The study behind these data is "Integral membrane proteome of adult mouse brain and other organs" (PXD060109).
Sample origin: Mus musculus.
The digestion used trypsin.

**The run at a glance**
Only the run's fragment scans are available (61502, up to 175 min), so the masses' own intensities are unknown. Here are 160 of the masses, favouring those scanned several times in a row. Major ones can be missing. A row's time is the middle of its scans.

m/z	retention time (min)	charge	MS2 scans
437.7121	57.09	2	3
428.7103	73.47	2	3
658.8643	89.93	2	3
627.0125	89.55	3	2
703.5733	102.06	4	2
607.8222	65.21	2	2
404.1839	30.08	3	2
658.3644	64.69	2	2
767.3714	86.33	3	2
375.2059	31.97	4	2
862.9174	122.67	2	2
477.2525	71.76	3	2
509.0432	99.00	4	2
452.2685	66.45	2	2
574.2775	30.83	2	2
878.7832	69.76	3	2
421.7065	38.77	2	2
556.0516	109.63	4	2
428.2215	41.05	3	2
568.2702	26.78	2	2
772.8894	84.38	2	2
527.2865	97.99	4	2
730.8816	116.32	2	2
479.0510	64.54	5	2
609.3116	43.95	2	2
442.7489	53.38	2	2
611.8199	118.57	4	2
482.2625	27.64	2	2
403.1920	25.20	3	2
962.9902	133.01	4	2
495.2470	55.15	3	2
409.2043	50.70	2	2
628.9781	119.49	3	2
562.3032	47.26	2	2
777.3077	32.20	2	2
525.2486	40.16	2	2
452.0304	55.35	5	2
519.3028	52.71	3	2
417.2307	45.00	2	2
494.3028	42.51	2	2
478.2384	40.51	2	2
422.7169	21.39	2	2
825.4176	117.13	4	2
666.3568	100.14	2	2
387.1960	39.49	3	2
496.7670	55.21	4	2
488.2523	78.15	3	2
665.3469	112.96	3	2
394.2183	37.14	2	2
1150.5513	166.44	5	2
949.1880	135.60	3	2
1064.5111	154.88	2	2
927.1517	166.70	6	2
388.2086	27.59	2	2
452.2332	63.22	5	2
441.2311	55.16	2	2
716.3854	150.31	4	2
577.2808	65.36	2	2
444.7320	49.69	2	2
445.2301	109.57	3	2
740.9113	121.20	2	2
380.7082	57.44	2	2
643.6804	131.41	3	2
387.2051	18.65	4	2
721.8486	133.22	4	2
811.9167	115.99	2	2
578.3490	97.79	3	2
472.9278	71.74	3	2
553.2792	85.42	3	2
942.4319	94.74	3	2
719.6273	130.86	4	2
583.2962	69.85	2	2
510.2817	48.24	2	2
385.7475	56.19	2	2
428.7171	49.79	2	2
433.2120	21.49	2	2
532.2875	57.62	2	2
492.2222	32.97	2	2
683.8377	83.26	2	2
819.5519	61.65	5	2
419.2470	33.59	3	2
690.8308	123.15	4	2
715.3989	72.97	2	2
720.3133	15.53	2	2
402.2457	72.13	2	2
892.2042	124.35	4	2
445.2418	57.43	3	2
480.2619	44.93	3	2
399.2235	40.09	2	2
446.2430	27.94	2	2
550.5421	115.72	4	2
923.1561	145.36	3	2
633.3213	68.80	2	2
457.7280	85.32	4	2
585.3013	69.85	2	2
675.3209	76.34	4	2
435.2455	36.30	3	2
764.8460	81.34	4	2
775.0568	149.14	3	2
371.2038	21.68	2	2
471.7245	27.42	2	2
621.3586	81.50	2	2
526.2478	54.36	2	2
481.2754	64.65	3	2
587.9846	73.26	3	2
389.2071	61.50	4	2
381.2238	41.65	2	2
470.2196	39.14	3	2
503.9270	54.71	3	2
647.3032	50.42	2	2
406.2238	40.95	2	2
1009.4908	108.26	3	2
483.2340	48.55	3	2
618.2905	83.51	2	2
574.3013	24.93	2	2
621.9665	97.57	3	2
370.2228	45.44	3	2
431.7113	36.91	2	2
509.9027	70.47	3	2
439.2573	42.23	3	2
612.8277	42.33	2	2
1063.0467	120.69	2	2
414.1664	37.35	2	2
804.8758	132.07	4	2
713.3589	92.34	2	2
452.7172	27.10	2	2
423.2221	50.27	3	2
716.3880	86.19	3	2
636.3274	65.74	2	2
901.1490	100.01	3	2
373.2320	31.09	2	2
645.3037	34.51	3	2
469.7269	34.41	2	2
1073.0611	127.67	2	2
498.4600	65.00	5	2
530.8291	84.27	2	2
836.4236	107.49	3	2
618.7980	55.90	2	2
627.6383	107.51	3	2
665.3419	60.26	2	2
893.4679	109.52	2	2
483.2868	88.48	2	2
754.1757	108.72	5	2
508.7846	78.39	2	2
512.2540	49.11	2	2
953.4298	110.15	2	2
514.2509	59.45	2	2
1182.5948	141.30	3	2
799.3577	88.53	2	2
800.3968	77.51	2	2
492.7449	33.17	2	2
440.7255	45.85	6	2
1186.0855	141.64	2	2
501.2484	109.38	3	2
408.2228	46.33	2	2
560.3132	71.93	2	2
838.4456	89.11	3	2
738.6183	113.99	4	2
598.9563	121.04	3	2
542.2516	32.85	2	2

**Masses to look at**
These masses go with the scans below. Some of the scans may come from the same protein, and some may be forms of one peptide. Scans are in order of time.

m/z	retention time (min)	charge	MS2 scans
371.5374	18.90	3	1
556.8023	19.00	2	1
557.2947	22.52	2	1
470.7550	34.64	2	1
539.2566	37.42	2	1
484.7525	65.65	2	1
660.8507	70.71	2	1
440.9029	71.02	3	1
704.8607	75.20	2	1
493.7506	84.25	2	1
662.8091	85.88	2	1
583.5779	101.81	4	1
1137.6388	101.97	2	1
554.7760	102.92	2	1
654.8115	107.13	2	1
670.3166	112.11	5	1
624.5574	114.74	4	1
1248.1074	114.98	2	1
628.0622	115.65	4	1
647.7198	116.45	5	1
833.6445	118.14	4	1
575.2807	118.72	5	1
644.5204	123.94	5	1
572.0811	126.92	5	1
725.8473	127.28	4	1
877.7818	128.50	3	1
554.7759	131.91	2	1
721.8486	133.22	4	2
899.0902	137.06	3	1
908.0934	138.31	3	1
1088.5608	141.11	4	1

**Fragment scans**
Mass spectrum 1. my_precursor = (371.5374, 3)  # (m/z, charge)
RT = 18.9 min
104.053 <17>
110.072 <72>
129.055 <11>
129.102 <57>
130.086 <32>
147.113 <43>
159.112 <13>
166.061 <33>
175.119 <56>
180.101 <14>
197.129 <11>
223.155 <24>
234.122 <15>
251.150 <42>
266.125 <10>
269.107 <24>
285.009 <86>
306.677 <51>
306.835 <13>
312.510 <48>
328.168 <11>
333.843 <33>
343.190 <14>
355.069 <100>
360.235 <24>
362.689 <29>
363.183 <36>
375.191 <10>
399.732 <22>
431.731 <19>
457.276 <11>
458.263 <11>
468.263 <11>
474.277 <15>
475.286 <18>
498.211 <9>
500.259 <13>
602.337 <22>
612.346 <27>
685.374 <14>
Potential peptides:
  IHLM[+15.9949]QNGKR, 99%
Ion assignments:
y1	175.119
y3	360.235
y4	474.277
y5	602.337
y6++	375.191
y7++	431.731
y8++	500.259
y8+++	333.843
b2	251.150
y6-CH4SO	685.374
y6-CH4SO++	343.190
y7-CH4SO++	399.732
y8-CH4SO++	468.263
a2	223.155
imm M	104.053
imm H	110.072

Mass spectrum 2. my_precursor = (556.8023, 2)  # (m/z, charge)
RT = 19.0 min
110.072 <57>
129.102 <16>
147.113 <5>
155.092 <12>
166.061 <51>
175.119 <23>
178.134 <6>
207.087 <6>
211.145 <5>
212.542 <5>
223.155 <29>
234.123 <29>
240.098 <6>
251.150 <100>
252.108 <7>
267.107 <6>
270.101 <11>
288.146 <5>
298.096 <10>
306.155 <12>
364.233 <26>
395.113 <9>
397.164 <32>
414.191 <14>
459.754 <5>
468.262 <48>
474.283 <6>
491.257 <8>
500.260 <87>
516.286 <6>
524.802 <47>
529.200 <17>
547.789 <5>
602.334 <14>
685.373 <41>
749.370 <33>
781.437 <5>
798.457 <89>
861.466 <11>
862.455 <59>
Same neutral mass as scan 1, in a different charge state and at about the same time. The peaks in common include that scan's b2, y1, y5 and y8++.
Potential peptides:
  IHLM[+15.9949]QNGKR, 99%
Ion assignments:
y1	175.119
y5	602.334
y6	749.370
y7	862.455
y8++	500.260
b2	251.150
b3	364.233
y6-CH4SO	685.373
y7-CH4SO	798.457
y8-CH4SO++	468.262
a2	223.155
precursor-CH4SO++	524.802
imm H	110.072

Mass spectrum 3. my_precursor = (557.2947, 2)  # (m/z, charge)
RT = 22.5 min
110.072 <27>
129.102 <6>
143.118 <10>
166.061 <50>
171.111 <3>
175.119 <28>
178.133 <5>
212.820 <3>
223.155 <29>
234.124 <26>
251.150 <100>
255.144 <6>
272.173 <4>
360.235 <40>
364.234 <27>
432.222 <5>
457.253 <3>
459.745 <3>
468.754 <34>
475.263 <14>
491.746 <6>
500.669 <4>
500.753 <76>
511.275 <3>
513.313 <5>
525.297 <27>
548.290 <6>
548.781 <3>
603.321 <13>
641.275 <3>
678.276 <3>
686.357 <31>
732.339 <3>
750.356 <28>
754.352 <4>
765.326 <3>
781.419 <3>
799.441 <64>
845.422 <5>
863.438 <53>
Relative to scan 1, the neutral mass is about 0.98 Da heavier. Recurring here: that scan's b2, y1 and y3. Moved by the same mass, divided by the ion's charge: scan 1's y4 to 475.263, y5 to 603.321, y7++ to 432.222, y8++ to 500.753.
Potential peptides:
  IHLM[+15.9949]QN[+0.9840]GKR, 99%
Ion assignments:
y1	175.119
y3	360.235
y4	475.263
y5	603.321
y6	750.356
y7	863.438
y7++	432.222
y8++	500.753
b2	251.150
b3	364.234
b6	754.352
y4-H2O	457.253
y6-CH4SO	686.357
y7-CH4SO	799.441
y8-CH4SO++	468.754
a2	223.155
precursor-CH4SO++	525.297
precursor-H2O++	548.290
precursor-NH3++	548.781
imm H	110.072

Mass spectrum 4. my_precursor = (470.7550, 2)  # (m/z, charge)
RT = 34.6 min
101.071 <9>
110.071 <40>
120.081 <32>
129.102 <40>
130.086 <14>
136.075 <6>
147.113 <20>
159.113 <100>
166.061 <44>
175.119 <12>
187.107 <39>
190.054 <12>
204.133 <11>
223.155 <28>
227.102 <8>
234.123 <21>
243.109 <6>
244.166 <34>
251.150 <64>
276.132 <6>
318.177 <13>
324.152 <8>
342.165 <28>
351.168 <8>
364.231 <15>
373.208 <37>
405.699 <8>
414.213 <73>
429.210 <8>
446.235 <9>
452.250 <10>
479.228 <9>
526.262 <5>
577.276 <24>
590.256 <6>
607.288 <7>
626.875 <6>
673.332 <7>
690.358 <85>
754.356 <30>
Against scan 2, this peptide measures about 172.09 Da lighter. Recurring here: that scan's b2 and b3. Moved by the same mass, divided by the ion's charge: that scan's y6 to 577.276 (y5 here), y7 to 690.358 (y6 here), y8++ to 414.213 (y7++ here).
Potential peptides:
  IHLMQNGK, 99%
Ion assignments:
y1	147.113
y2	204.133
y3	318.177
y4	446.235
y5	577.276
y6	690.358
y7++	414.213
b2	251.150
b3	364.231
y1-H2O	129.102
y1-NH3	130.086
y2-NH3	187.107
y4-NH3	429.210
y6-NH3	673.332
y7-NH3++	405.699
a2	223.155
int. QN	243.109
imm Q	101.071
imm H	110.071

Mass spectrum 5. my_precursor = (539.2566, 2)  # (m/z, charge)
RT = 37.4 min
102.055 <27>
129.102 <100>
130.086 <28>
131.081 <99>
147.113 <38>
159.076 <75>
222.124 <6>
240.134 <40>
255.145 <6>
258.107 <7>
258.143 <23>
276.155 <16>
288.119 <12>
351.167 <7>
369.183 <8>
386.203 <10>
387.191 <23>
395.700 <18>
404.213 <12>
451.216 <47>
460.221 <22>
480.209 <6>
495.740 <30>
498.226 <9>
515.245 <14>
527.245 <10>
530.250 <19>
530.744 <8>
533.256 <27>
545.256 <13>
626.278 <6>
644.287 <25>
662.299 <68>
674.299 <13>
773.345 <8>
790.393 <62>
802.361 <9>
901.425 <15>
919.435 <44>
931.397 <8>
Potential peptides:
  SAEKEEQEK, 99%
Ion assignments:
y1	147.113
y2	276.155
y3	404.213
y4	533.256
y5	662.299
y6	790.393
y6++	395.700
y7	919.435
y7++	460.221
y8++	495.740
b2	159.076
b3	288.119
b5	545.256
b6	674.299
b7	802.361
b8	931.397
y1-H2O	129.102
y1-NH3	130.086
y2-H2O	258.143
y3-H2O	386.203
y3-NH3	387.191
y4-H2O	515.245
y5-H2O	644.287
y7-H2O	901.425
y7-H2O++	451.216
b5-H2O	527.245
a2	131.081
precursor-H2O++	530.250
precursor-NH3++	530.744
int. EQ	258.107
imm E	102.055

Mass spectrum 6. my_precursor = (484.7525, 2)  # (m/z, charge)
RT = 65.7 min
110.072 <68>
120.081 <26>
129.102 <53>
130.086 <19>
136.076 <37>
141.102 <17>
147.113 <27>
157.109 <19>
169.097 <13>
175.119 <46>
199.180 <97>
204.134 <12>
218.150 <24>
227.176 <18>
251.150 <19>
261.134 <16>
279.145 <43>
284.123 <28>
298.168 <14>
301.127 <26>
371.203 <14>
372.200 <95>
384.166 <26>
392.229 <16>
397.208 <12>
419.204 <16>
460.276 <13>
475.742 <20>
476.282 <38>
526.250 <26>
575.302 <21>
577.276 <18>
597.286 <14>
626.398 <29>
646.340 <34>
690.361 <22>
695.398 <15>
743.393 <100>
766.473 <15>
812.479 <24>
Compared with scan 4, this peptide measures about 28.00 Da heavier. The peaks in common include that scan's y1, y2, y5 and y6. Moved by the same mass: scan 4's b2 to 279.145, b3 to 392.229.
Potential peptides:
  [+27.9949]-IHLMQNGK, 85%
Ion assignments:
y1	147.113
y2	204.134
y5	577.276
y6	690.361
b2	279.145
b3	392.229
y1-H2O	129.102
y1-NH3	130.086
b2-H2O	261.134
a2	251.150
imm H	110.072

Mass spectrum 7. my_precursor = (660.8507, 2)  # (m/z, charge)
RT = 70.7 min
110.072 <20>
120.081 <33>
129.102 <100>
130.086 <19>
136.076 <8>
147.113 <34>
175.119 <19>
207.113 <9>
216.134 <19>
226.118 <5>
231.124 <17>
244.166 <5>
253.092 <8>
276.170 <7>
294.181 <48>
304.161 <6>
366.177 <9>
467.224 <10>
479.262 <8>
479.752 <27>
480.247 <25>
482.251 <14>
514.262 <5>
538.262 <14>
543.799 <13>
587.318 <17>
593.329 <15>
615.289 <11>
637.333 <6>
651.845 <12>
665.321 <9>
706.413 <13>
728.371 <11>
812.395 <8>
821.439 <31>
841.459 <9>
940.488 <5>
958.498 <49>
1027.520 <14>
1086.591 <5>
Potential peptides:
  FSKHDIIGEFK, 99%
Ion assignments:
y1	147.113
y2	294.181
y4	480.247
y5	593.329
y6	706.413
y7	821.439
y8	958.498
y8++	479.752
y9	1086.591
y9++	543.799
y10++	587.318
b5	615.289
b6	728.371
b7	841.459
b9	1027.520
b9++	514.262
y1-H2O	129.102
y1-NH3	130.086
y2-H2O	276.170
y8-H2O	940.488
b4-H2O	482.251
a2	207.113
precursor-H2O++	651.845
int. SK	216.134
int. HD	253.092
int. HDI	366.177
int. HDII	479.262
imm H	110.072
imm F	120.081

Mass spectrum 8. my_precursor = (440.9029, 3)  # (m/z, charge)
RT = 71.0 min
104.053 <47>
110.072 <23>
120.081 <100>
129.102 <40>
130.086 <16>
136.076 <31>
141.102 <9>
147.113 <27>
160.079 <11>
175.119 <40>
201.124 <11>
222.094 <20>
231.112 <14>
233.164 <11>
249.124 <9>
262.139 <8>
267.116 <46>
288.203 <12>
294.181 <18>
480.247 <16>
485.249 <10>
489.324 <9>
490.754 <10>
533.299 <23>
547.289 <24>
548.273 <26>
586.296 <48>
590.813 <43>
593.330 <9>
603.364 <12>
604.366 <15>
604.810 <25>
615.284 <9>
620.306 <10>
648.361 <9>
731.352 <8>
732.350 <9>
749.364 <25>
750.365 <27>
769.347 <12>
Same neutral mass as scan 7, at another charge and at about the same time. Shared peaks include that scan's b5, y1, y2, y4 and y5.
Potential peptides:
  FSKHDIIGEFK, 99%
Ion assignments:
y1	147.113
y2	294.181
y4	480.247
y5	593.330
b5	615.284
y1-H2O	129.102
y1-NH3	130.086
imm H	110.072
imm F	120.081

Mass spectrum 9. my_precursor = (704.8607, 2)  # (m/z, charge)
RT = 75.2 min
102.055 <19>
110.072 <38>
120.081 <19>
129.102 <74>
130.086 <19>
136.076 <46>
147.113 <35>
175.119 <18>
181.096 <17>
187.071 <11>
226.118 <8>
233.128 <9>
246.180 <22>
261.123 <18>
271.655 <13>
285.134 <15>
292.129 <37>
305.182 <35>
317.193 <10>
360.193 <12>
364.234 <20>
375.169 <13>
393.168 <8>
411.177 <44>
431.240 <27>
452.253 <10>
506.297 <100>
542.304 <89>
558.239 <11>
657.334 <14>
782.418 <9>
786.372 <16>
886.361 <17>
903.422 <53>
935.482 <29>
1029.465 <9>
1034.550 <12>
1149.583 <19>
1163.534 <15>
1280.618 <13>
Potential peptides:
  KMDVGGLSDPYVK, 99%
Ion assignments:
y1	147.113
y2	246.180
y4	506.297
y9	935.482
y10	1034.550
y11	1149.583
y12	1280.618
b3	375.169
b9	903.422
b11	1163.534
y1-H2O	129.102
y1-NH3	130.086
int. PYV	360.193
imm Y	136.076

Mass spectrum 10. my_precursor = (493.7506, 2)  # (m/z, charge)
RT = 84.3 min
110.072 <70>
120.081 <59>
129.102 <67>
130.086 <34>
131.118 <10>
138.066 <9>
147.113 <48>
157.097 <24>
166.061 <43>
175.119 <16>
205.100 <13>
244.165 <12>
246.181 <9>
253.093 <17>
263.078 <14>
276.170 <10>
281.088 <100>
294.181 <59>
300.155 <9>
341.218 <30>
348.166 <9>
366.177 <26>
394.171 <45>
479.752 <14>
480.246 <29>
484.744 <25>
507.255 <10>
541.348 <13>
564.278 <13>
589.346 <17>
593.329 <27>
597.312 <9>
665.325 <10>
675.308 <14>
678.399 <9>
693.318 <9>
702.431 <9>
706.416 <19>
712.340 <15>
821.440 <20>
Compared with scan 7, the neutral mass is about 334.20 Da lighter. The peaks in common include scan 7's y1, y2, y4, y5, y6 and y7. Moved by the same mass: scan 7's b5 to 281.088 (b2 here), b6 to 394.171 (b3 here), b7 to 507.255 (b4 here), b9 to 693.318 (b6 here).
Potential peptides:
  [+27.9949]-HDIIGEFK, 90%
Ion assignments:
y1	147.113
y2	294.181
y4	480.246
y5	593.329
y6	706.416
y7	821.440
b1	166.061
b2	281.088
b3	394.171
b4	507.255
b5	564.278
b6	693.318
y1-H2O	129.102
y1-NH3	130.086
y2-H2O	276.170
b2-H2O	263.078
b6-H2O	675.308
a1	138.066
a2	253.093
a3	366.177
a6	665.325
precursor-H2O++	484.744
int. IGE	300.155
imm H	110.072
imm F	120.081

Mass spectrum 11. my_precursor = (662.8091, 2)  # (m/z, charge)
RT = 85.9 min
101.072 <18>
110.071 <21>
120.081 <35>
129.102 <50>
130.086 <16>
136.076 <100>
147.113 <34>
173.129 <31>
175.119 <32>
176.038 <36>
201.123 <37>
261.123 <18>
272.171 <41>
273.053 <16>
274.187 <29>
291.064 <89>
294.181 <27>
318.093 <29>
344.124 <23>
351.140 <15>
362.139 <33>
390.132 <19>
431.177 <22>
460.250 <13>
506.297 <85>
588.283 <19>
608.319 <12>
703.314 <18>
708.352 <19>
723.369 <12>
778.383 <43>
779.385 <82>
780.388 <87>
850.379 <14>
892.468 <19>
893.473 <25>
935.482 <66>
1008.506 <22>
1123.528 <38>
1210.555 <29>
Against scan 9, the neutral mass is about 84.10 Da lighter. Recurring here: scan 9's y1, y4 and y9. Moved by the same mass: scan 9's b3 to 291.064 (b2 here).
Potential peptides:
  [+27.9949]-M[+15.9949]DVGGLSDPYVK, 90%
Ion assignments:
y1	147.113
y4	506.297
y6	708.352
y9	935.482
b1	176.038
b2	291.064
b3	390.132
y1-H2O	129.102
y1-NH3	130.086
b2-H2O	273.053
a3	362.139
imm Y	136.076

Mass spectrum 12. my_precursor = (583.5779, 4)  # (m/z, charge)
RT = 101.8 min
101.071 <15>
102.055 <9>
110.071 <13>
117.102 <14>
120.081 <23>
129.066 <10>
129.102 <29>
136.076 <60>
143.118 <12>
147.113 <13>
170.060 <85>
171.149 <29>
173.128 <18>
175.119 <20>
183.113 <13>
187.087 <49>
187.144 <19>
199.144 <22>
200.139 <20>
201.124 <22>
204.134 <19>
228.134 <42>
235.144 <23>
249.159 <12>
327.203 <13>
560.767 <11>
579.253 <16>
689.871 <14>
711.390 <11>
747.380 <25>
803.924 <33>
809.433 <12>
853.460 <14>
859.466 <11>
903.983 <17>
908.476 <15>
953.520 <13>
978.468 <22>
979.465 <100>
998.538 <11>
Potential peptides:
  VQVVVTVLDYDKIGKND[+57.0215]AIGK, 35%
  VQVVVTVLDYDKIGK[+57.0215]NDAIGK, 35%
The peaks do not settle the modification site.
Ion assignments, taking the likeliest candidate:
y1	147.113
y2	204.134
y8	859.466
y12++	689.871
y13++	747.380
y14++	803.924
y15++	853.460
y16++	903.983
y17++	953.520
b2	228.134
b3	327.203
y1-H2O	129.102
a2	200.139
imm Q	101.071
imm Y	136.076

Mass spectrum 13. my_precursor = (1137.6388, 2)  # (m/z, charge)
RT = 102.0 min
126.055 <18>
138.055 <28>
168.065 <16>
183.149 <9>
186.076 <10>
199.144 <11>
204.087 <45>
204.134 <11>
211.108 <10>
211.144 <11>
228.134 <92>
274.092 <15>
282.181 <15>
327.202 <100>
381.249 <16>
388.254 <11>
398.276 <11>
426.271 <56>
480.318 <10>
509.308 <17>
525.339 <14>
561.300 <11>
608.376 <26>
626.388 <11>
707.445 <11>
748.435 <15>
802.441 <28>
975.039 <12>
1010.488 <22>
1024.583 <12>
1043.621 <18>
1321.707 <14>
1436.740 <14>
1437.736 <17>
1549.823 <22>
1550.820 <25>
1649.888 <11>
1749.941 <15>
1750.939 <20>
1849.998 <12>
Potential peptides:
  VQVVVTVLDYDKIGKNDAIGK, 99%
Ion assignments:
y2	204.134
y4	388.254
y8	802.441
y10	1043.621
y12	1321.707
y13	1436.740
y14	1549.823
y16	1749.941
b2	228.134
b3	327.202
b4	426.271
b5	525.339
b6	626.388
b2-NH3	211.108
b6-H2O	608.376
b7-H2O	707.445
a4	398.276
int. VV	199.144
y13 iso1	1437.736
y14 iso1	1550.820
y16 iso1	1750.939

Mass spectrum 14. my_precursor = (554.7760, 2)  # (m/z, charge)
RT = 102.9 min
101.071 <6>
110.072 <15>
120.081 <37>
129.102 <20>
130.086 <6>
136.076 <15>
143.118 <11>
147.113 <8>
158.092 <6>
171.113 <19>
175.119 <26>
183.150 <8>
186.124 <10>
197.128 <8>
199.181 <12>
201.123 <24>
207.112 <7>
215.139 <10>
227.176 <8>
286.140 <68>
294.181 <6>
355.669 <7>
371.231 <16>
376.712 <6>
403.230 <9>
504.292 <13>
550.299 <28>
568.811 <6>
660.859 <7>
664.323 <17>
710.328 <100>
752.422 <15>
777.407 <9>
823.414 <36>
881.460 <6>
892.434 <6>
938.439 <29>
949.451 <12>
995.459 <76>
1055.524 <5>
Potential peptides:
  LGDIC[+57.0215]FS[+27.9949]LR, 90%
Ion assignments:
y1	175.119
y3	403.230
y4	550.299
y5	710.328
y5++	355.669
y6	823.414
y7	938.439
y8	995.459
b2	171.113
b3	286.140
y1-NH3	158.092
a2	143.118
imm F	120.081

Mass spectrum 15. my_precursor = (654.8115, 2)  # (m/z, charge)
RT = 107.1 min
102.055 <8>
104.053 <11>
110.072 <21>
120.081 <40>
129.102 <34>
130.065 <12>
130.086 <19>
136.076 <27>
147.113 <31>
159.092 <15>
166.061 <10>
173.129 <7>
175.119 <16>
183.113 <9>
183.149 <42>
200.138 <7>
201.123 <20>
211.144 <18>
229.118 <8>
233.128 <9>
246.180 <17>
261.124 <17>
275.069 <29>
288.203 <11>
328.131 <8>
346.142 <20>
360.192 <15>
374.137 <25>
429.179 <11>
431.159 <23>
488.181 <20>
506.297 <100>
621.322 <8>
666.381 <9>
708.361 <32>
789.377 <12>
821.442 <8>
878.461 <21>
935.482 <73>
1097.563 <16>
Relative to scan 11, this peptide measures about 16.00 Da lighter. Recurring here: that scan's y1, y4, y6 and y9. Moved by the same mass: that scan's b2 to 275.069, b3 to 374.137.
Potential peptides:
  [+27.9949]-MDVGGLSDPYVK, 90%
Ion assignments:
y1	147.113
y2	246.180
y4	506.297
y5	621.322
y6	708.361
y7	821.442
y8	878.461
y9	935.482
b2	275.069
b3	374.137
b4	431.159
b5	488.181
y1-H2O	129.102
y1-NH3	130.086
a3	346.142
int. LS-CO	173.129
int. LS-H2O	183.113
int. LS	201.123
int. PY-CO	233.128
int. PY	261.124
int. PYV	360.192
imm M	104.053
imm Y	136.076

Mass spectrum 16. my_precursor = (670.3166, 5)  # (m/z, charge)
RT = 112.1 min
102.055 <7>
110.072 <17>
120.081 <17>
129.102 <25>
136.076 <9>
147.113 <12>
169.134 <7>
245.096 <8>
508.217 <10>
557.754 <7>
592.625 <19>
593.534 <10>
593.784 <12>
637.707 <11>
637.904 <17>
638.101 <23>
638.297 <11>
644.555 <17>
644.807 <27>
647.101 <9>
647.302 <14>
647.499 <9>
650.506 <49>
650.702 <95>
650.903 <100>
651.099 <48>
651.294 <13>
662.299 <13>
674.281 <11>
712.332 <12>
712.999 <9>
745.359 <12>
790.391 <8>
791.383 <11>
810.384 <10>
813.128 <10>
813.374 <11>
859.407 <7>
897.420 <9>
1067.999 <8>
Relative to scan 5, this peptide measures about 2270.05 Da heavier. Shared peaks include scan 5's y1, y5 and y6.
Potential peptides:
  VPM[+15.9949]NTVDFGHVTEEWRDLQSAEKEEQEK, 90%
Ion assignments:
y1	147.113
y5	662.299
y6	790.391
y14+++	592.625
y17++	1067.999
y17+++	712.332
y18+++	745.359
y22+++	897.420
y27^5	650.506
b10++	557.754
b21+++	810.384
y1-H2O	129.102
a2	169.134
int. PM[+15.9949]NTVD	674.281
imm E	102.055
imm H	110.072
imm F	120.081
y27^5 iso1	650.702
y27^5 iso2	650.903
y27^5 iso3	651.099

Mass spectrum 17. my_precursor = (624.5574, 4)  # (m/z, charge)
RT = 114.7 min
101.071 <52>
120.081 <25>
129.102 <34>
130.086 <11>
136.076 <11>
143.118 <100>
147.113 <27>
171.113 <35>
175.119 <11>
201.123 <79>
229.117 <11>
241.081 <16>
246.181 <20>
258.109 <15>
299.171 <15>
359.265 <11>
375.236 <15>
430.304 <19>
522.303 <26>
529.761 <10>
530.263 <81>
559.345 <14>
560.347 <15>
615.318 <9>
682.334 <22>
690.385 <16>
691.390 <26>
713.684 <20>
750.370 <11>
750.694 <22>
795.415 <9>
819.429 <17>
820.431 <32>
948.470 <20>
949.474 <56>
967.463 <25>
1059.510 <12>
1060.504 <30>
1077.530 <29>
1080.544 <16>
Potential peptides:
  DLQSAEKEEQEKLGDIC[+57.0215]FSLR, 90%
Ion assignments:
y1	175.119
y3	375.236
y4	522.303
y5	682.334
y6	795.415
y8	967.463
y9	1080.544
y18+++	713.684
b2	229.117
a2	201.123
imm Q	101.071
imm F	120.081

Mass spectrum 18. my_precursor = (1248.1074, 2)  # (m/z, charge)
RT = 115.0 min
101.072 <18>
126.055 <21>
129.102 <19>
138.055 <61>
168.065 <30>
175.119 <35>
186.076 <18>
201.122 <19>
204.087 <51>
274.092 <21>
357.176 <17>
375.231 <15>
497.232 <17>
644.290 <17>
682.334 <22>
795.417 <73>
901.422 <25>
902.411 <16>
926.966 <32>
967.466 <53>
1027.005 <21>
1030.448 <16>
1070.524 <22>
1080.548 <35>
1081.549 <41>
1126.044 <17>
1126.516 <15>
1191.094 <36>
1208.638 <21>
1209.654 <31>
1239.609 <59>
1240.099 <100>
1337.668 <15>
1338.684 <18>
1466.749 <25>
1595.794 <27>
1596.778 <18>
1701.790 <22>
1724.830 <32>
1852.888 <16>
Same neutral mass as scan 17, in a different charge state and at about the same time. Recurring here: that scan's y1, y3, y5, y6, y8 and y9.
Potential peptides:
  DLQSAEKEEQEKLGDIC[+57.0215]FSLR, 99%
Ion assignments:
y1	175.119
y3	375.231
y5	682.334
y6	795.417
y8	967.466
y9	1080.548
y10	1208.638
b3	357.176
b6	644.290
b8	901.422
b5-H2O	497.232
a2	201.122
imm Q	101.072
y9 iso1	1081.549

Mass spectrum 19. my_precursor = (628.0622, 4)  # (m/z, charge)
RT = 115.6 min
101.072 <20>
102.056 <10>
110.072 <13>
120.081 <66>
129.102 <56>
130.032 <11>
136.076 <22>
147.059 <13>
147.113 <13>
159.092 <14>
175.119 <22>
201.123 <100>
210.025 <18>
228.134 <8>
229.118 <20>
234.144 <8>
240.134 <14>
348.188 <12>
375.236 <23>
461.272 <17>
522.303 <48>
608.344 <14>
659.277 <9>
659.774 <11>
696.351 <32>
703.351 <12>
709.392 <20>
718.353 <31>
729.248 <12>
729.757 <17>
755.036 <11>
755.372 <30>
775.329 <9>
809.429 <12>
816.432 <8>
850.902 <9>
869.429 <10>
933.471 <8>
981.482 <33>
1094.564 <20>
Compared with scan 17, this peptide measures about 14.02 Da heavier. The peaks in common include that scan's b2, y1, y3 and y4. Shifted by that mass, divided by the ion's charge: scan 17's y5 to 696.351, y6 to 809.429, y8 to 981.482, y9 to 1094.564, y18+++ to 718.353.
Potential peptides:
  DLQSAEKEEQEKLGDIC[+71.0371]FSLR, 90%
Ion assignments:
y1	175.119
y3	375.236
y4	522.303
y5	696.351
y6	809.429
y8	981.482
y9	1094.564
y14++	869.429
y15++	933.471
y18+++	718.353
b2	229.118
b15++	850.902
a2	201.123
imm Q	101.072
imm E	102.056
imm F	120.081

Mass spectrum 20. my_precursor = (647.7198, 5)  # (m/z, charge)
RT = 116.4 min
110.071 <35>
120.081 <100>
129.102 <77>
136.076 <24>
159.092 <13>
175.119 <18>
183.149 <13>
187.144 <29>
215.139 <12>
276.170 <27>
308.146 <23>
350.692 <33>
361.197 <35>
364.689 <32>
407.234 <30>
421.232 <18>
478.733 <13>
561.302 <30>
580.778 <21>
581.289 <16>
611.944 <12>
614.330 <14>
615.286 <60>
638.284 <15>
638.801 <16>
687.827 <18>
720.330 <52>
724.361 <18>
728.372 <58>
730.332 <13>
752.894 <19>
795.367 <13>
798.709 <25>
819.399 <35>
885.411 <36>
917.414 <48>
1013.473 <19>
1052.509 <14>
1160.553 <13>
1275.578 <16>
Potential peptides:
  FSKHDIIGEFKVPM[+15.9949]NTVDFGHVTEEWR, 99%
Ion assignments:
y1	175.119
y2	361.197
y5	720.330
y6	819.399
y7++	478.733
y8	1013.473
y9	1160.553
y9++	580.778
y10	1275.578
y10++	638.284
y11++	687.827
y13++	795.367
y15++	917.414
y15+++	611.944
y20+++	798.709
b5	615.286
b5++	308.146
b6	728.372
b6++	364.689
b7++	421.232
y15-CH4SO++	885.411
int. FK	276.170
imm H	110.071
imm F	120.081
imm W	159.092

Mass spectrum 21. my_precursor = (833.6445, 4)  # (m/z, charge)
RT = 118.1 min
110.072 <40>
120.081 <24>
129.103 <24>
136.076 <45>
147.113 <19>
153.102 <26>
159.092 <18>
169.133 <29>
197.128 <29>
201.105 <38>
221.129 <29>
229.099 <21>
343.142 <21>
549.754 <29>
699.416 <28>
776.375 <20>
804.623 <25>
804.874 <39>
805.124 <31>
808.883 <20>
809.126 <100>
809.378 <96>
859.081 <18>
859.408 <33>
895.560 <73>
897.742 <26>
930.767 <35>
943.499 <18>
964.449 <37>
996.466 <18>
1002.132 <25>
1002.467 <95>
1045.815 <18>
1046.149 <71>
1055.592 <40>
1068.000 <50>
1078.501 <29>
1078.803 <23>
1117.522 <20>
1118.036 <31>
Against scan 16, this peptide measures about 16.00 Da lighter. Shared peaks include that scan's y1 and y17++. Shifted by that mass, divided by the ion's charge: that scan's b10++ to 549.754.
Potential peptides:
  VPMNTVDFGHVTEEWRDLQSAEKEEQEK, 60%
Ion assignments:
y1	147.113
y17++	1068.000
y18++	1117.522
y21+++	859.081
y25+++	1002.132
y26+++	1045.815
b2	197.128
b10++	549.754
y1-H2O	129.103
a2	169.133
int. PMN	343.142
imm H	110.072
imm F	120.081
imm W	159.092
y21+++ iso1	859.408

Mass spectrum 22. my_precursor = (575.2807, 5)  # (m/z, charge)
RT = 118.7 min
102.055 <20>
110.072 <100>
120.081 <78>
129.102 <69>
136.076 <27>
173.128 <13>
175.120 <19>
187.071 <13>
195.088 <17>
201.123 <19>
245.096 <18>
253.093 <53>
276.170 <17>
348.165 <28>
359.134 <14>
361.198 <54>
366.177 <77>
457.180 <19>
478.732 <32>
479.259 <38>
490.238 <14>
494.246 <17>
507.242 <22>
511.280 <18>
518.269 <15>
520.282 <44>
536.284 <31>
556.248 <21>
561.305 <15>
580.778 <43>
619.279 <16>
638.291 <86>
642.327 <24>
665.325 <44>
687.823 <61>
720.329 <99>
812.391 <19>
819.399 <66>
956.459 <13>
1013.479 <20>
Compared with scan 20, the neutral mass is about 362.20 Da lighter. The peaks in common include scan 20's y2, y5, y6, y7++, y8, y9++, y10++ and y11++. Shifted by that mass: scan 20's b5 to 253.093 (b2 here), b6 to 366.177 (b3 here).
Potential peptides:
  HDIIGEFKVPM[+15.9949]NTVDFGHVTEEWR, 99%
Ion assignments:
y1	175.120
y2	361.198
y3	490.238
y4	619.279
y5	720.329
y6	819.399
y7	956.459
y7++	478.732
y8	1013.479
y8++	507.242
y9++	580.778
y10++	638.291
y11++	687.823
b2	253.093
b3	366.177
b4	479.259
b5	536.284
b6	665.325
b7	812.391
b9++	520.282
b11++	642.327
b3-H2O	348.165
b5-H2O	518.269
b9-H2O++	511.280
int. TV-CO	173.128
int. GE	187.071
int. GH	195.088
int. TV	201.123
int. PM[+15.9949]	245.096
int. FK	276.170
int. DFGH	457.180
imm E	102.055
imm H	110.072
imm F	120.081

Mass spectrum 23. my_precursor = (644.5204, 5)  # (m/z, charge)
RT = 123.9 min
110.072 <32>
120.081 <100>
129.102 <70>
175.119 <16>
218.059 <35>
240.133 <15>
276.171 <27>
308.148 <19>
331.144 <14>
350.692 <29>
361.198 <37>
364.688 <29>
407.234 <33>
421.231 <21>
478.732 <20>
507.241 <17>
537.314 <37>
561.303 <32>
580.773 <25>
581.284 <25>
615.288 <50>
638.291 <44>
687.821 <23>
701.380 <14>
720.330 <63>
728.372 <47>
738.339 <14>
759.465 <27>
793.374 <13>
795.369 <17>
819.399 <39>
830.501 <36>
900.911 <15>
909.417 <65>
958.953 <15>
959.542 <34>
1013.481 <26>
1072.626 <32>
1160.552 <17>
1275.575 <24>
Relative to scan 20, the neutral mass is about 16.00 Da lighter. The peaks in common include scan 20's y7++, y8, y9, y9++, y10, y10++, y11++ and y13++. Moved by the same mass, divided by the ion's charge: that scan's y15++ to 909.417, y20+++ to 793.374.
Potential peptides:
  FSKHDIIGEFKVPMNTVDFGHVTEEWR, 99%
Ion assignments:
y1	175.119
y2	361.198
y5	720.330
y6	819.399
y7++	478.732
y8	1013.481
y8++	507.241
y9	1160.552
y9++	580.773
y10	1275.575
y10++	638.291
y11++	687.821
y13++	795.369
y15++	909.417
y16++	958.953
y20+++	793.374
b5	615.288
b5++	308.148
b6	728.372
b6++	364.688
b7++	421.231
b12++	701.380
y15-NH3++	900.911
int. FK	276.171
imm H	110.072
imm F	120.081

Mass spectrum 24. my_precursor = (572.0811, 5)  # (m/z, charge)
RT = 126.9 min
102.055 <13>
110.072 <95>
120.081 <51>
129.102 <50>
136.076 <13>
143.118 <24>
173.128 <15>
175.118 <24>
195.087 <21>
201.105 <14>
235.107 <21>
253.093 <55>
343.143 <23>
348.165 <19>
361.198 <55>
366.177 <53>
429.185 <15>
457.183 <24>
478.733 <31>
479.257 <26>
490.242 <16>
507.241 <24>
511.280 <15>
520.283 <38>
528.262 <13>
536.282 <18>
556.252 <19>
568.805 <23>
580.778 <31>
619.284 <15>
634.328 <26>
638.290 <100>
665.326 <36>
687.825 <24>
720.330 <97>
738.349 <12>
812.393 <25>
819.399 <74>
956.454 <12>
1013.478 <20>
Against scan 22, the neutral mass is about 16.00 Da lighter. Recurring here: scan 22's y6, y7, y7++, y8, y8++, y9++, y10++ and y11++. Moved by the same mass, divided by the ion's charge: scan 22's b11++ to 634.328.
Potential peptides:
  HDIIGEFKVPMNTVDFGHVTEEWR, 99%
Ion assignments:
y1	175.118
y2	361.198
y3	490.242
y4	619.284
y5	720.330
y6	819.399
y7	956.454
y7++	478.733
y8	1013.478
y8++	507.241
y9++	580.778
y10++	638.290
y11++	687.825
y12++	738.349
b2	253.093
b3	366.177
b4	479.257
b5	536.282
b6	665.326
b7	812.393
b9++	520.283
b10++	568.805
b11++	634.328
b3-H2O	348.165
b9-H2O++	511.280
int. GH	195.087
int. PMN	343.143
int. DFGH	457.183
imm E	102.055
imm H	110.072
imm F	120.081

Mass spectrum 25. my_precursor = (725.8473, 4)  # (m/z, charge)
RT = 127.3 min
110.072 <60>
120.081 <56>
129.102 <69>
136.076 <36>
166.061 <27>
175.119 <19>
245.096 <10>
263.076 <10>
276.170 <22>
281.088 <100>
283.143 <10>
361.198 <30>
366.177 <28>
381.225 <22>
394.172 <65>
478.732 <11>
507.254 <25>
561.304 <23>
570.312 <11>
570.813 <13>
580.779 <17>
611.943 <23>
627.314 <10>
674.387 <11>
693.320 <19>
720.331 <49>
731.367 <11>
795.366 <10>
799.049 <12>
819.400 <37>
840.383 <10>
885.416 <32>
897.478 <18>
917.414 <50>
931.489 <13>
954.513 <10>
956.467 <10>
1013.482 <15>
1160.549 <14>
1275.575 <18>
Relative to scan 22, the neutral mass is about 27.99 Da heavier. Shared peaks include that scan's y1, y2, y5, y6, y7, y7++, y8 and y9++. Moved by the same mass: that scan's b2 to 281.088, b3 to 394.172, b4 to 507.254, b6 to 693.320, b7 to 840.383.
Potential peptides:
  [+27.9949]-HDIIGEFKVPM[+15.9949]NTVDFGHVTEEWR, 60%
  [+27.9949]-HDIIGEFKVP[+15.9949]MNTVDFGHVTEEWR, 25%
The peaks do not settle the modification site.
Ion assignments, taking the likeliest candidate:
y1	175.119
y2	361.198
y5	720.331
y6	819.400
y7	956.467
y7++	478.732
y8	1013.482
y9	1160.549
y9++	580.779
y10	1275.575
y13++	795.366
y15++	917.414
y15+++	611.943
b1	166.061
b2	281.088
b3	394.172
b4	507.254
b6	693.320
b7	840.383
y15-CH4SO++	885.416
b2-H2O	263.076
a3	366.177
int. PM[+15.9949]	245.096
int. FK	276.170
imm H	110.072
imm F	120.081

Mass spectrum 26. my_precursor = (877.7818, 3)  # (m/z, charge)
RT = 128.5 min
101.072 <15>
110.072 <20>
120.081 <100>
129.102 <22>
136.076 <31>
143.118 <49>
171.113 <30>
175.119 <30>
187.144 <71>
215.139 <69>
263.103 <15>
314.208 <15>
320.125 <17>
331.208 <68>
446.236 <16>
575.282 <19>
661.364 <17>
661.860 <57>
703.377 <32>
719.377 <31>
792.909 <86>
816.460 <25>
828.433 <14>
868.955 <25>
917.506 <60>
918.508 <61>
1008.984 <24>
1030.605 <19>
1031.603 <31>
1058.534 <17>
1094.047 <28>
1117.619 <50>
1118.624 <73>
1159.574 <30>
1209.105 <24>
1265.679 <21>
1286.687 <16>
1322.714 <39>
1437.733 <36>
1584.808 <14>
Potential peptides:
  TLVMAVYDFDRFSKHDIIGEFK, 60%
Ion assignments:
y16++	1008.984
y17++	1058.534
y18++	1094.047
y19++	1159.574
y20++	1209.105
b2	215.139
b3	314.208
y1-H2O	129.102
a2	187.144
imm H	110.072
imm F	120.081
imm Y	136.076

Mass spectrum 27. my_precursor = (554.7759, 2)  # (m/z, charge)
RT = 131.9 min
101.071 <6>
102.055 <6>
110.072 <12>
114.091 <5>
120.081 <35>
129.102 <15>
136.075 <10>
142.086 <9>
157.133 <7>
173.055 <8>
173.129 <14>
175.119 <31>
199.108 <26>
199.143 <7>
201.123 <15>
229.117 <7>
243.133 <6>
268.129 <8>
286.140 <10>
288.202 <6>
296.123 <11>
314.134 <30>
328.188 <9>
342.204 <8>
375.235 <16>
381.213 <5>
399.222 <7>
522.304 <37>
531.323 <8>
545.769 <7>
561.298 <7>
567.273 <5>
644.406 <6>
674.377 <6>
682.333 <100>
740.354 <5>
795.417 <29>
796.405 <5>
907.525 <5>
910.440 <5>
Against scan 18, the neutral mass is about 1386.66 Da lighter. Recurring here: scan 18's y1, y3, y5 and y6.
Potential peptides:
  [+27.9949]-LGDIC[+57.0215]FSLR, 85%
Ion assignments:
y1	175.119
y2	288.202
y3	375.235
y4	522.304
y5	682.333
y6	795.417
y7	910.440
b1	142.086
b2	199.108
b3	314.134
b3-H2O	296.123
a1	114.091
a3	286.140
precursor-H2O++	545.769
int. GD	173.055
int. SL-CO	173.129
int. SL	201.123
int. DI	229.117
imm F	120.081

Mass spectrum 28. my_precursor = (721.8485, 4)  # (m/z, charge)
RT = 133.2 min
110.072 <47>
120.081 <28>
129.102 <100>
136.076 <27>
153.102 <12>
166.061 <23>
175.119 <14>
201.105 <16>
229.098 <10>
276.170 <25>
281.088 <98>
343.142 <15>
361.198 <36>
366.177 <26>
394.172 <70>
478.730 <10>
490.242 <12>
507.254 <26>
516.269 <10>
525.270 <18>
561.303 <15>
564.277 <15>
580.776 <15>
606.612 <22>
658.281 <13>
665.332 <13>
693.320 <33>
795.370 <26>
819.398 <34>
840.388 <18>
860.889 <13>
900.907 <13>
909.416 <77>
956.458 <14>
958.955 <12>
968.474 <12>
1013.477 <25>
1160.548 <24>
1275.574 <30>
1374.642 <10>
Relative to scan 24, this peptide measures about 28.00 Da heavier. The peaks in common include scan 24's y1, y2, y3, y6, y7, y7++, y8 and y9++. Shifted by that mass: scan 24's b2 to 281.088, b3 to 394.172, b4 to 507.254, b5 to 564.277, b6 to 693.320.
Potential peptides:
  [+27.9949]-HDIIGEFKVPMNTVDFGHVTEEWR, 90%
Ion assignments:
y1	175.119
y2	361.198
y3	490.242
y6	819.398
y7	956.458
y7++	478.730
y8	1013.477
y9	1160.548
y9++	580.776
y10	1275.574
y11	1374.642
y13++	795.370
y14++	860.889
y15++	909.416
y15+++	606.612
y16++	958.955
b1	166.061
b2	281.088
b3	394.172
b4	507.254
b5	564.277
b6	693.320
b7	840.388
b8	968.474
y15-NH3++	900.907
b9-H2O++	525.270
a3	366.177
int. FK	276.170
int. PMN	343.142
int. PMNTVD	658.281
imm H	110.072
imm F	120.081

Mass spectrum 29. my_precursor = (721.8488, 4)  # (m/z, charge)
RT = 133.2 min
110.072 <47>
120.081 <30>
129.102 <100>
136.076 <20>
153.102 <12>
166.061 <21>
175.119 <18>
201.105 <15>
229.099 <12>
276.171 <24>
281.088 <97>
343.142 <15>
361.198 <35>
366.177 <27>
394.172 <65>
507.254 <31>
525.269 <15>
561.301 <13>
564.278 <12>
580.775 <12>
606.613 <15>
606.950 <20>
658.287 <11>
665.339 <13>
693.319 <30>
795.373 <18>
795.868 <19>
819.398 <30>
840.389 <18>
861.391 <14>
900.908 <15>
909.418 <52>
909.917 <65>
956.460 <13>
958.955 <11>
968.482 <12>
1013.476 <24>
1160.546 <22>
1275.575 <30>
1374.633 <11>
The same precursor as scan 28 and at about the same time. Shared peaks include scan 28's y9, y9++, y10, y11, y13++, y15++, y15+++ and y16++.
Potential peptides:
  [+27.9949]-HDIIGEFKVPMNTVDFGHVTEEWR, 90%
Ion assignments:
y1	175.119
y2	361.198
y6	819.398
y7	956.460
y8	1013.476
y9	1160.546
y9++	580.775
y10	1275.575
y11	1374.633
y13++	795.373
y15++	909.418
y15+++	606.613
y16++	958.955
b1	166.061
b2	281.088
b3	394.172
b4	507.254
b5	564.278
b6	693.319
b7	840.389
b8	968.482
y15-NH3++	900.908
b9-H2O++	525.269
a3	366.177
int. PM-CO	201.105
int. PM	229.099
int. FK	276.171
int. PMN	343.142
int. PMNTVD	658.287
imm H	110.072
imm F	120.081
y15+++ iso1	606.950
y13++ iso1	795.868
y15++ iso1	909.917

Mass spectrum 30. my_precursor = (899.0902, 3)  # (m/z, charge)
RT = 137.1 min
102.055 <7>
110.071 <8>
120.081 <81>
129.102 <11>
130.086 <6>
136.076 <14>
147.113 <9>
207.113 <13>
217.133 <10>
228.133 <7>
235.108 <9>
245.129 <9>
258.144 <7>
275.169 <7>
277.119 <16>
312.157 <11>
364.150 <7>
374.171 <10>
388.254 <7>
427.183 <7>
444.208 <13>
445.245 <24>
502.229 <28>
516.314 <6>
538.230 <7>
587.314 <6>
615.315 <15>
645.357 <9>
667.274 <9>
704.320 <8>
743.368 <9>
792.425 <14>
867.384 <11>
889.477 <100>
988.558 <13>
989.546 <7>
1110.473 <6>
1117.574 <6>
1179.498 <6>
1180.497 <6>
Potential peptides:
  N[+0.9840]TLNPYYNESFSFEVPFEQIQK, 90%
  NTLN[+0.9840]PYYNESFSFEVPFEQIQK, 10%
The peaks do not settle the modification site.
Ion assignments, taking the likeliest candidate:
y1	147.113
y2	275.169
y3	388.254
y4	516.314
y5	645.357
y6	792.425
y7	889.477
y7++	445.245
y9	1117.574
b4	444.208
b6	704.320
b7	867.384
b9	1110.473
y1-H2O	129.102
y1-NH3	130.086
y2-NH3	258.144
b3-H2O	312.157
b4-NH3	427.183
b10-H2O	1179.498
int. SF-CO	207.113
int. PF-CO	217.133
int. LN	228.133
int. SF	235.108
int. PF	245.129
int. FE	277.119
int. ESF	364.150
int. PFE	374.171
int. PFEQ	502.229
int. NPYY	538.230
int. PFEQI	615.315
int. PYYNE	667.274
int. PFEQIQ	743.368
imm E	102.055
imm F	120.081
imm Y	136.076
b10-H2O iso1	1180.497

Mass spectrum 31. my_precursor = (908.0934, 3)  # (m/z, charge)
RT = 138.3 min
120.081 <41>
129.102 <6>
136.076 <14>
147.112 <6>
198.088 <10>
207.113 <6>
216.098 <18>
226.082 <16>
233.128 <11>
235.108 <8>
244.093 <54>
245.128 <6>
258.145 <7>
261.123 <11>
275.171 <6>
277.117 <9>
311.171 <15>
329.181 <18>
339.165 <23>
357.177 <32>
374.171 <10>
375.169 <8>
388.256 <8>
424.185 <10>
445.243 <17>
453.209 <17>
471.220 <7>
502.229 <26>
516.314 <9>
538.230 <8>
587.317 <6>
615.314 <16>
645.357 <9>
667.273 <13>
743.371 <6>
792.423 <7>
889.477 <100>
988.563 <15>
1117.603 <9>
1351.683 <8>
Against scan 30, the neutral mass is about 27.01 Da heavier. The peaks in common include scan 30's y1, y2, y3, y4, y5, y6, y7 and y7++. Shifted by that mass: scan 30's b4 to 471.220.
Potential peptides:
  [+27.9949]-NTLNPYYNESFSFEVPFEQIQK, 80%
  NT[+27.9949]LNPYYNESFSFEVPFEQIQK, 5%
The peaks do not settle the modification site.
Ion assignments, taking the likeliest candidate:
y1	147.112
y2	275.171
y3	388.256
y4	516.314
y5	645.357
y6	792.423
y7	889.477
y7++	445.243
y11	1351.683
b2	244.093
b3	357.177
b4	471.220
y1-H2O	129.102
y2-NH3	258.145
b2-H2O	226.082
b3-H2O	339.165
b4-H2O	453.209
a2	216.098
a3	329.181
int. SF-CO	207.113
int. PY-CO	233.128
int. SF	235.108
int. PF	245.128
int. PY	261.123
int. FE	277.117
int. PFE	374.171
int. NPY	375.169
int. PYY	424.185
int. PFEQ	502.229
int. NPYY	538.230
int. PFEQI	615.314
int. PYYNE	667.273
int. PFEQIQ	743.371
imm F	120.081
imm Y	136.076

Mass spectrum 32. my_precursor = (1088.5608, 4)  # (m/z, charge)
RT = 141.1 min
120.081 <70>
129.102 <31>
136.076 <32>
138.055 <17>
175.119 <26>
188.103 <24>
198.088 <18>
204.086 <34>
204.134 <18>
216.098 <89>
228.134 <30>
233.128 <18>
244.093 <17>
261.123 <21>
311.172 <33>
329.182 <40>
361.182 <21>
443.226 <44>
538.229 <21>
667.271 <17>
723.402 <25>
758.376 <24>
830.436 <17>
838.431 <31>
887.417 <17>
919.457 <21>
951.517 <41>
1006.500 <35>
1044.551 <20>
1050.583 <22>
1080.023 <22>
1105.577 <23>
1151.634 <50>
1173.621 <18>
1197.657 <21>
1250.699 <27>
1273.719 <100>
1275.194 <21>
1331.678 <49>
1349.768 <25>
Potential peptides:
  NTLNPYYNESFSFEVPFEQIQKVQVVVTVLDYDKIGK, 90%
Ion assignments:
y2	204.134
y6	723.402
y7	838.431
y8	951.517
y9	1050.583
y10	1151.634
y11	1250.699
y12	1349.768
y22++	1273.719
b2	216.098
b3	329.182
b4	443.226
y1-H2O	129.102
b2-H2O	198.088
b3-H2O	311.172
a2	188.103
int. LN	228.134
int. PY-CO	233.128
int. NE	244.093
int. PY	261.123
int. NPYY	538.229
int. PYYNE	667.271
imm F	120.081
imm Y	136.076

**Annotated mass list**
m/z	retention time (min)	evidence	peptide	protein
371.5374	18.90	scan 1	IHLM[+15.9949]QNGKR	Syt1 (or a close relative)
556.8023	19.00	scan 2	IHLM[+15.9949]QNGKR	Syt1 (or a close relative)
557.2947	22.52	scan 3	IHLM[+15.9949]QN[+0.9840]GKR	Syt1 (or a close relative)
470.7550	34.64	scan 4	IHLMQNGK	Syt1 (or a close relative)
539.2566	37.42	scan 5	SAEKEEQEK	Syt1
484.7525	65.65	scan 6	[+27.9949]-IHLMQNGK	Syt1 (or a close relative)
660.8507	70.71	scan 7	FSKHDIIGEFK	Syt1
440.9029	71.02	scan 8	FSKHDIIGEFK	Syt1
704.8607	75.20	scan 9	KMDVGGLSDPYVK	Syt1 (or a close relative)
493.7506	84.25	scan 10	[+27.9949]-HDIIGEFK	Syt1
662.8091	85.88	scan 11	[+27.9949]-M[+15.9949]DVGGLSDPYVK	Syt1 (or a close relative)
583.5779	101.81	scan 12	VQVVVTVLDYDKIGKND[+57.0215]AIGK (only a guess)	Syt1, if the peptide is right
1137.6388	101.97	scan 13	VQVVVTVLDYDKIGKNDAIGK	Syt1
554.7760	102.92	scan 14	LGDIC[+57.0215]FS[+27.9949]LR	Syt1 (or a close relative)
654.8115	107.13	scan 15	[+27.9949]-MDVGGLSDPYVK	Syt1 (or a close relative)
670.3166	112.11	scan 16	VPM[+15.9949]NTVDFGHVTEEWRDLQSAEKEEQEK	Syt1
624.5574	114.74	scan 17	DLQSAEKEEQEKLGDIC[+57.0215]FSLR	Syt1
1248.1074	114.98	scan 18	DLQSAEKEEQEKLGDIC[+57.0215]FSLR	Syt1
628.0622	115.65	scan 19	DLQSAEKEEQEKLGDIC[+71.0371]FSLR	Syt1
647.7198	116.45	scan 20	FSKHDIIGEFKVPM[+15.9949]NTVDFGHVTEEWR	Syt1
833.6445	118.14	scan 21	VPMNTVDFGHVTEEWRDLQSAEKEEQEK (uncertain)	Syt1, if the peptide is right
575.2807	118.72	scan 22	HDIIGEFKVPM[+15.9949]NTVDFGHVTEEWR	Syt1
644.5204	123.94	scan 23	FSKHDIIGEFKVPMNTVDFGHVTEEWR	Syt1
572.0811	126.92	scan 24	HDIIGEFKVPMNTVDFGHVTEEWR	Syt1
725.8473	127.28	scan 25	[+27.9949]-HDIIGEFKVPM[+15.9949]NTVDFGHVTEEWR (site uncertain)	Syt1
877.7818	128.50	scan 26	TLVMAVYDFDRFSKHDIIGEFK (uncertain)	Syt1, if the peptide is right
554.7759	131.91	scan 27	[+27.9949]-LGDIC[+57.0215]FSLR	Syt1 (or a close relative)
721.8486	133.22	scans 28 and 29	[+27.9949]-HDIIGEFKVPMNTVDFGHVTEEWR	Syt1
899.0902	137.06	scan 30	N[+0.9840]TLNPYYNESFSFEVPFEQIQK (site uncertain)	Syt1
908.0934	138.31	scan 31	[+27.9949]-NTLNPYYNESFSFEVPFEQIQK (site uncertain)	Syt1
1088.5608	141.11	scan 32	NTLNPYYNESFSFEVPFEQIQKVQVVVTVLDYDKIGK	Syt1

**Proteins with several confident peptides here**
- Scans 1, 2, 3, 4, 5, 6, 7, 8, 9, 10, 11, 13, 14, 15, 16, 17, 18, 19, 20, 22, 23, 24, 25, 27, 28, 29, 30, 31 and 32: 15 peptides of Synaptotagmin-1 (Syt1, P46096). These scans cover residues 234-281, 301-322 and 333-375 of its 421 residues. 5 of the peptides could also come from a close relative. Scans 12, 21 and 26 may belong here too.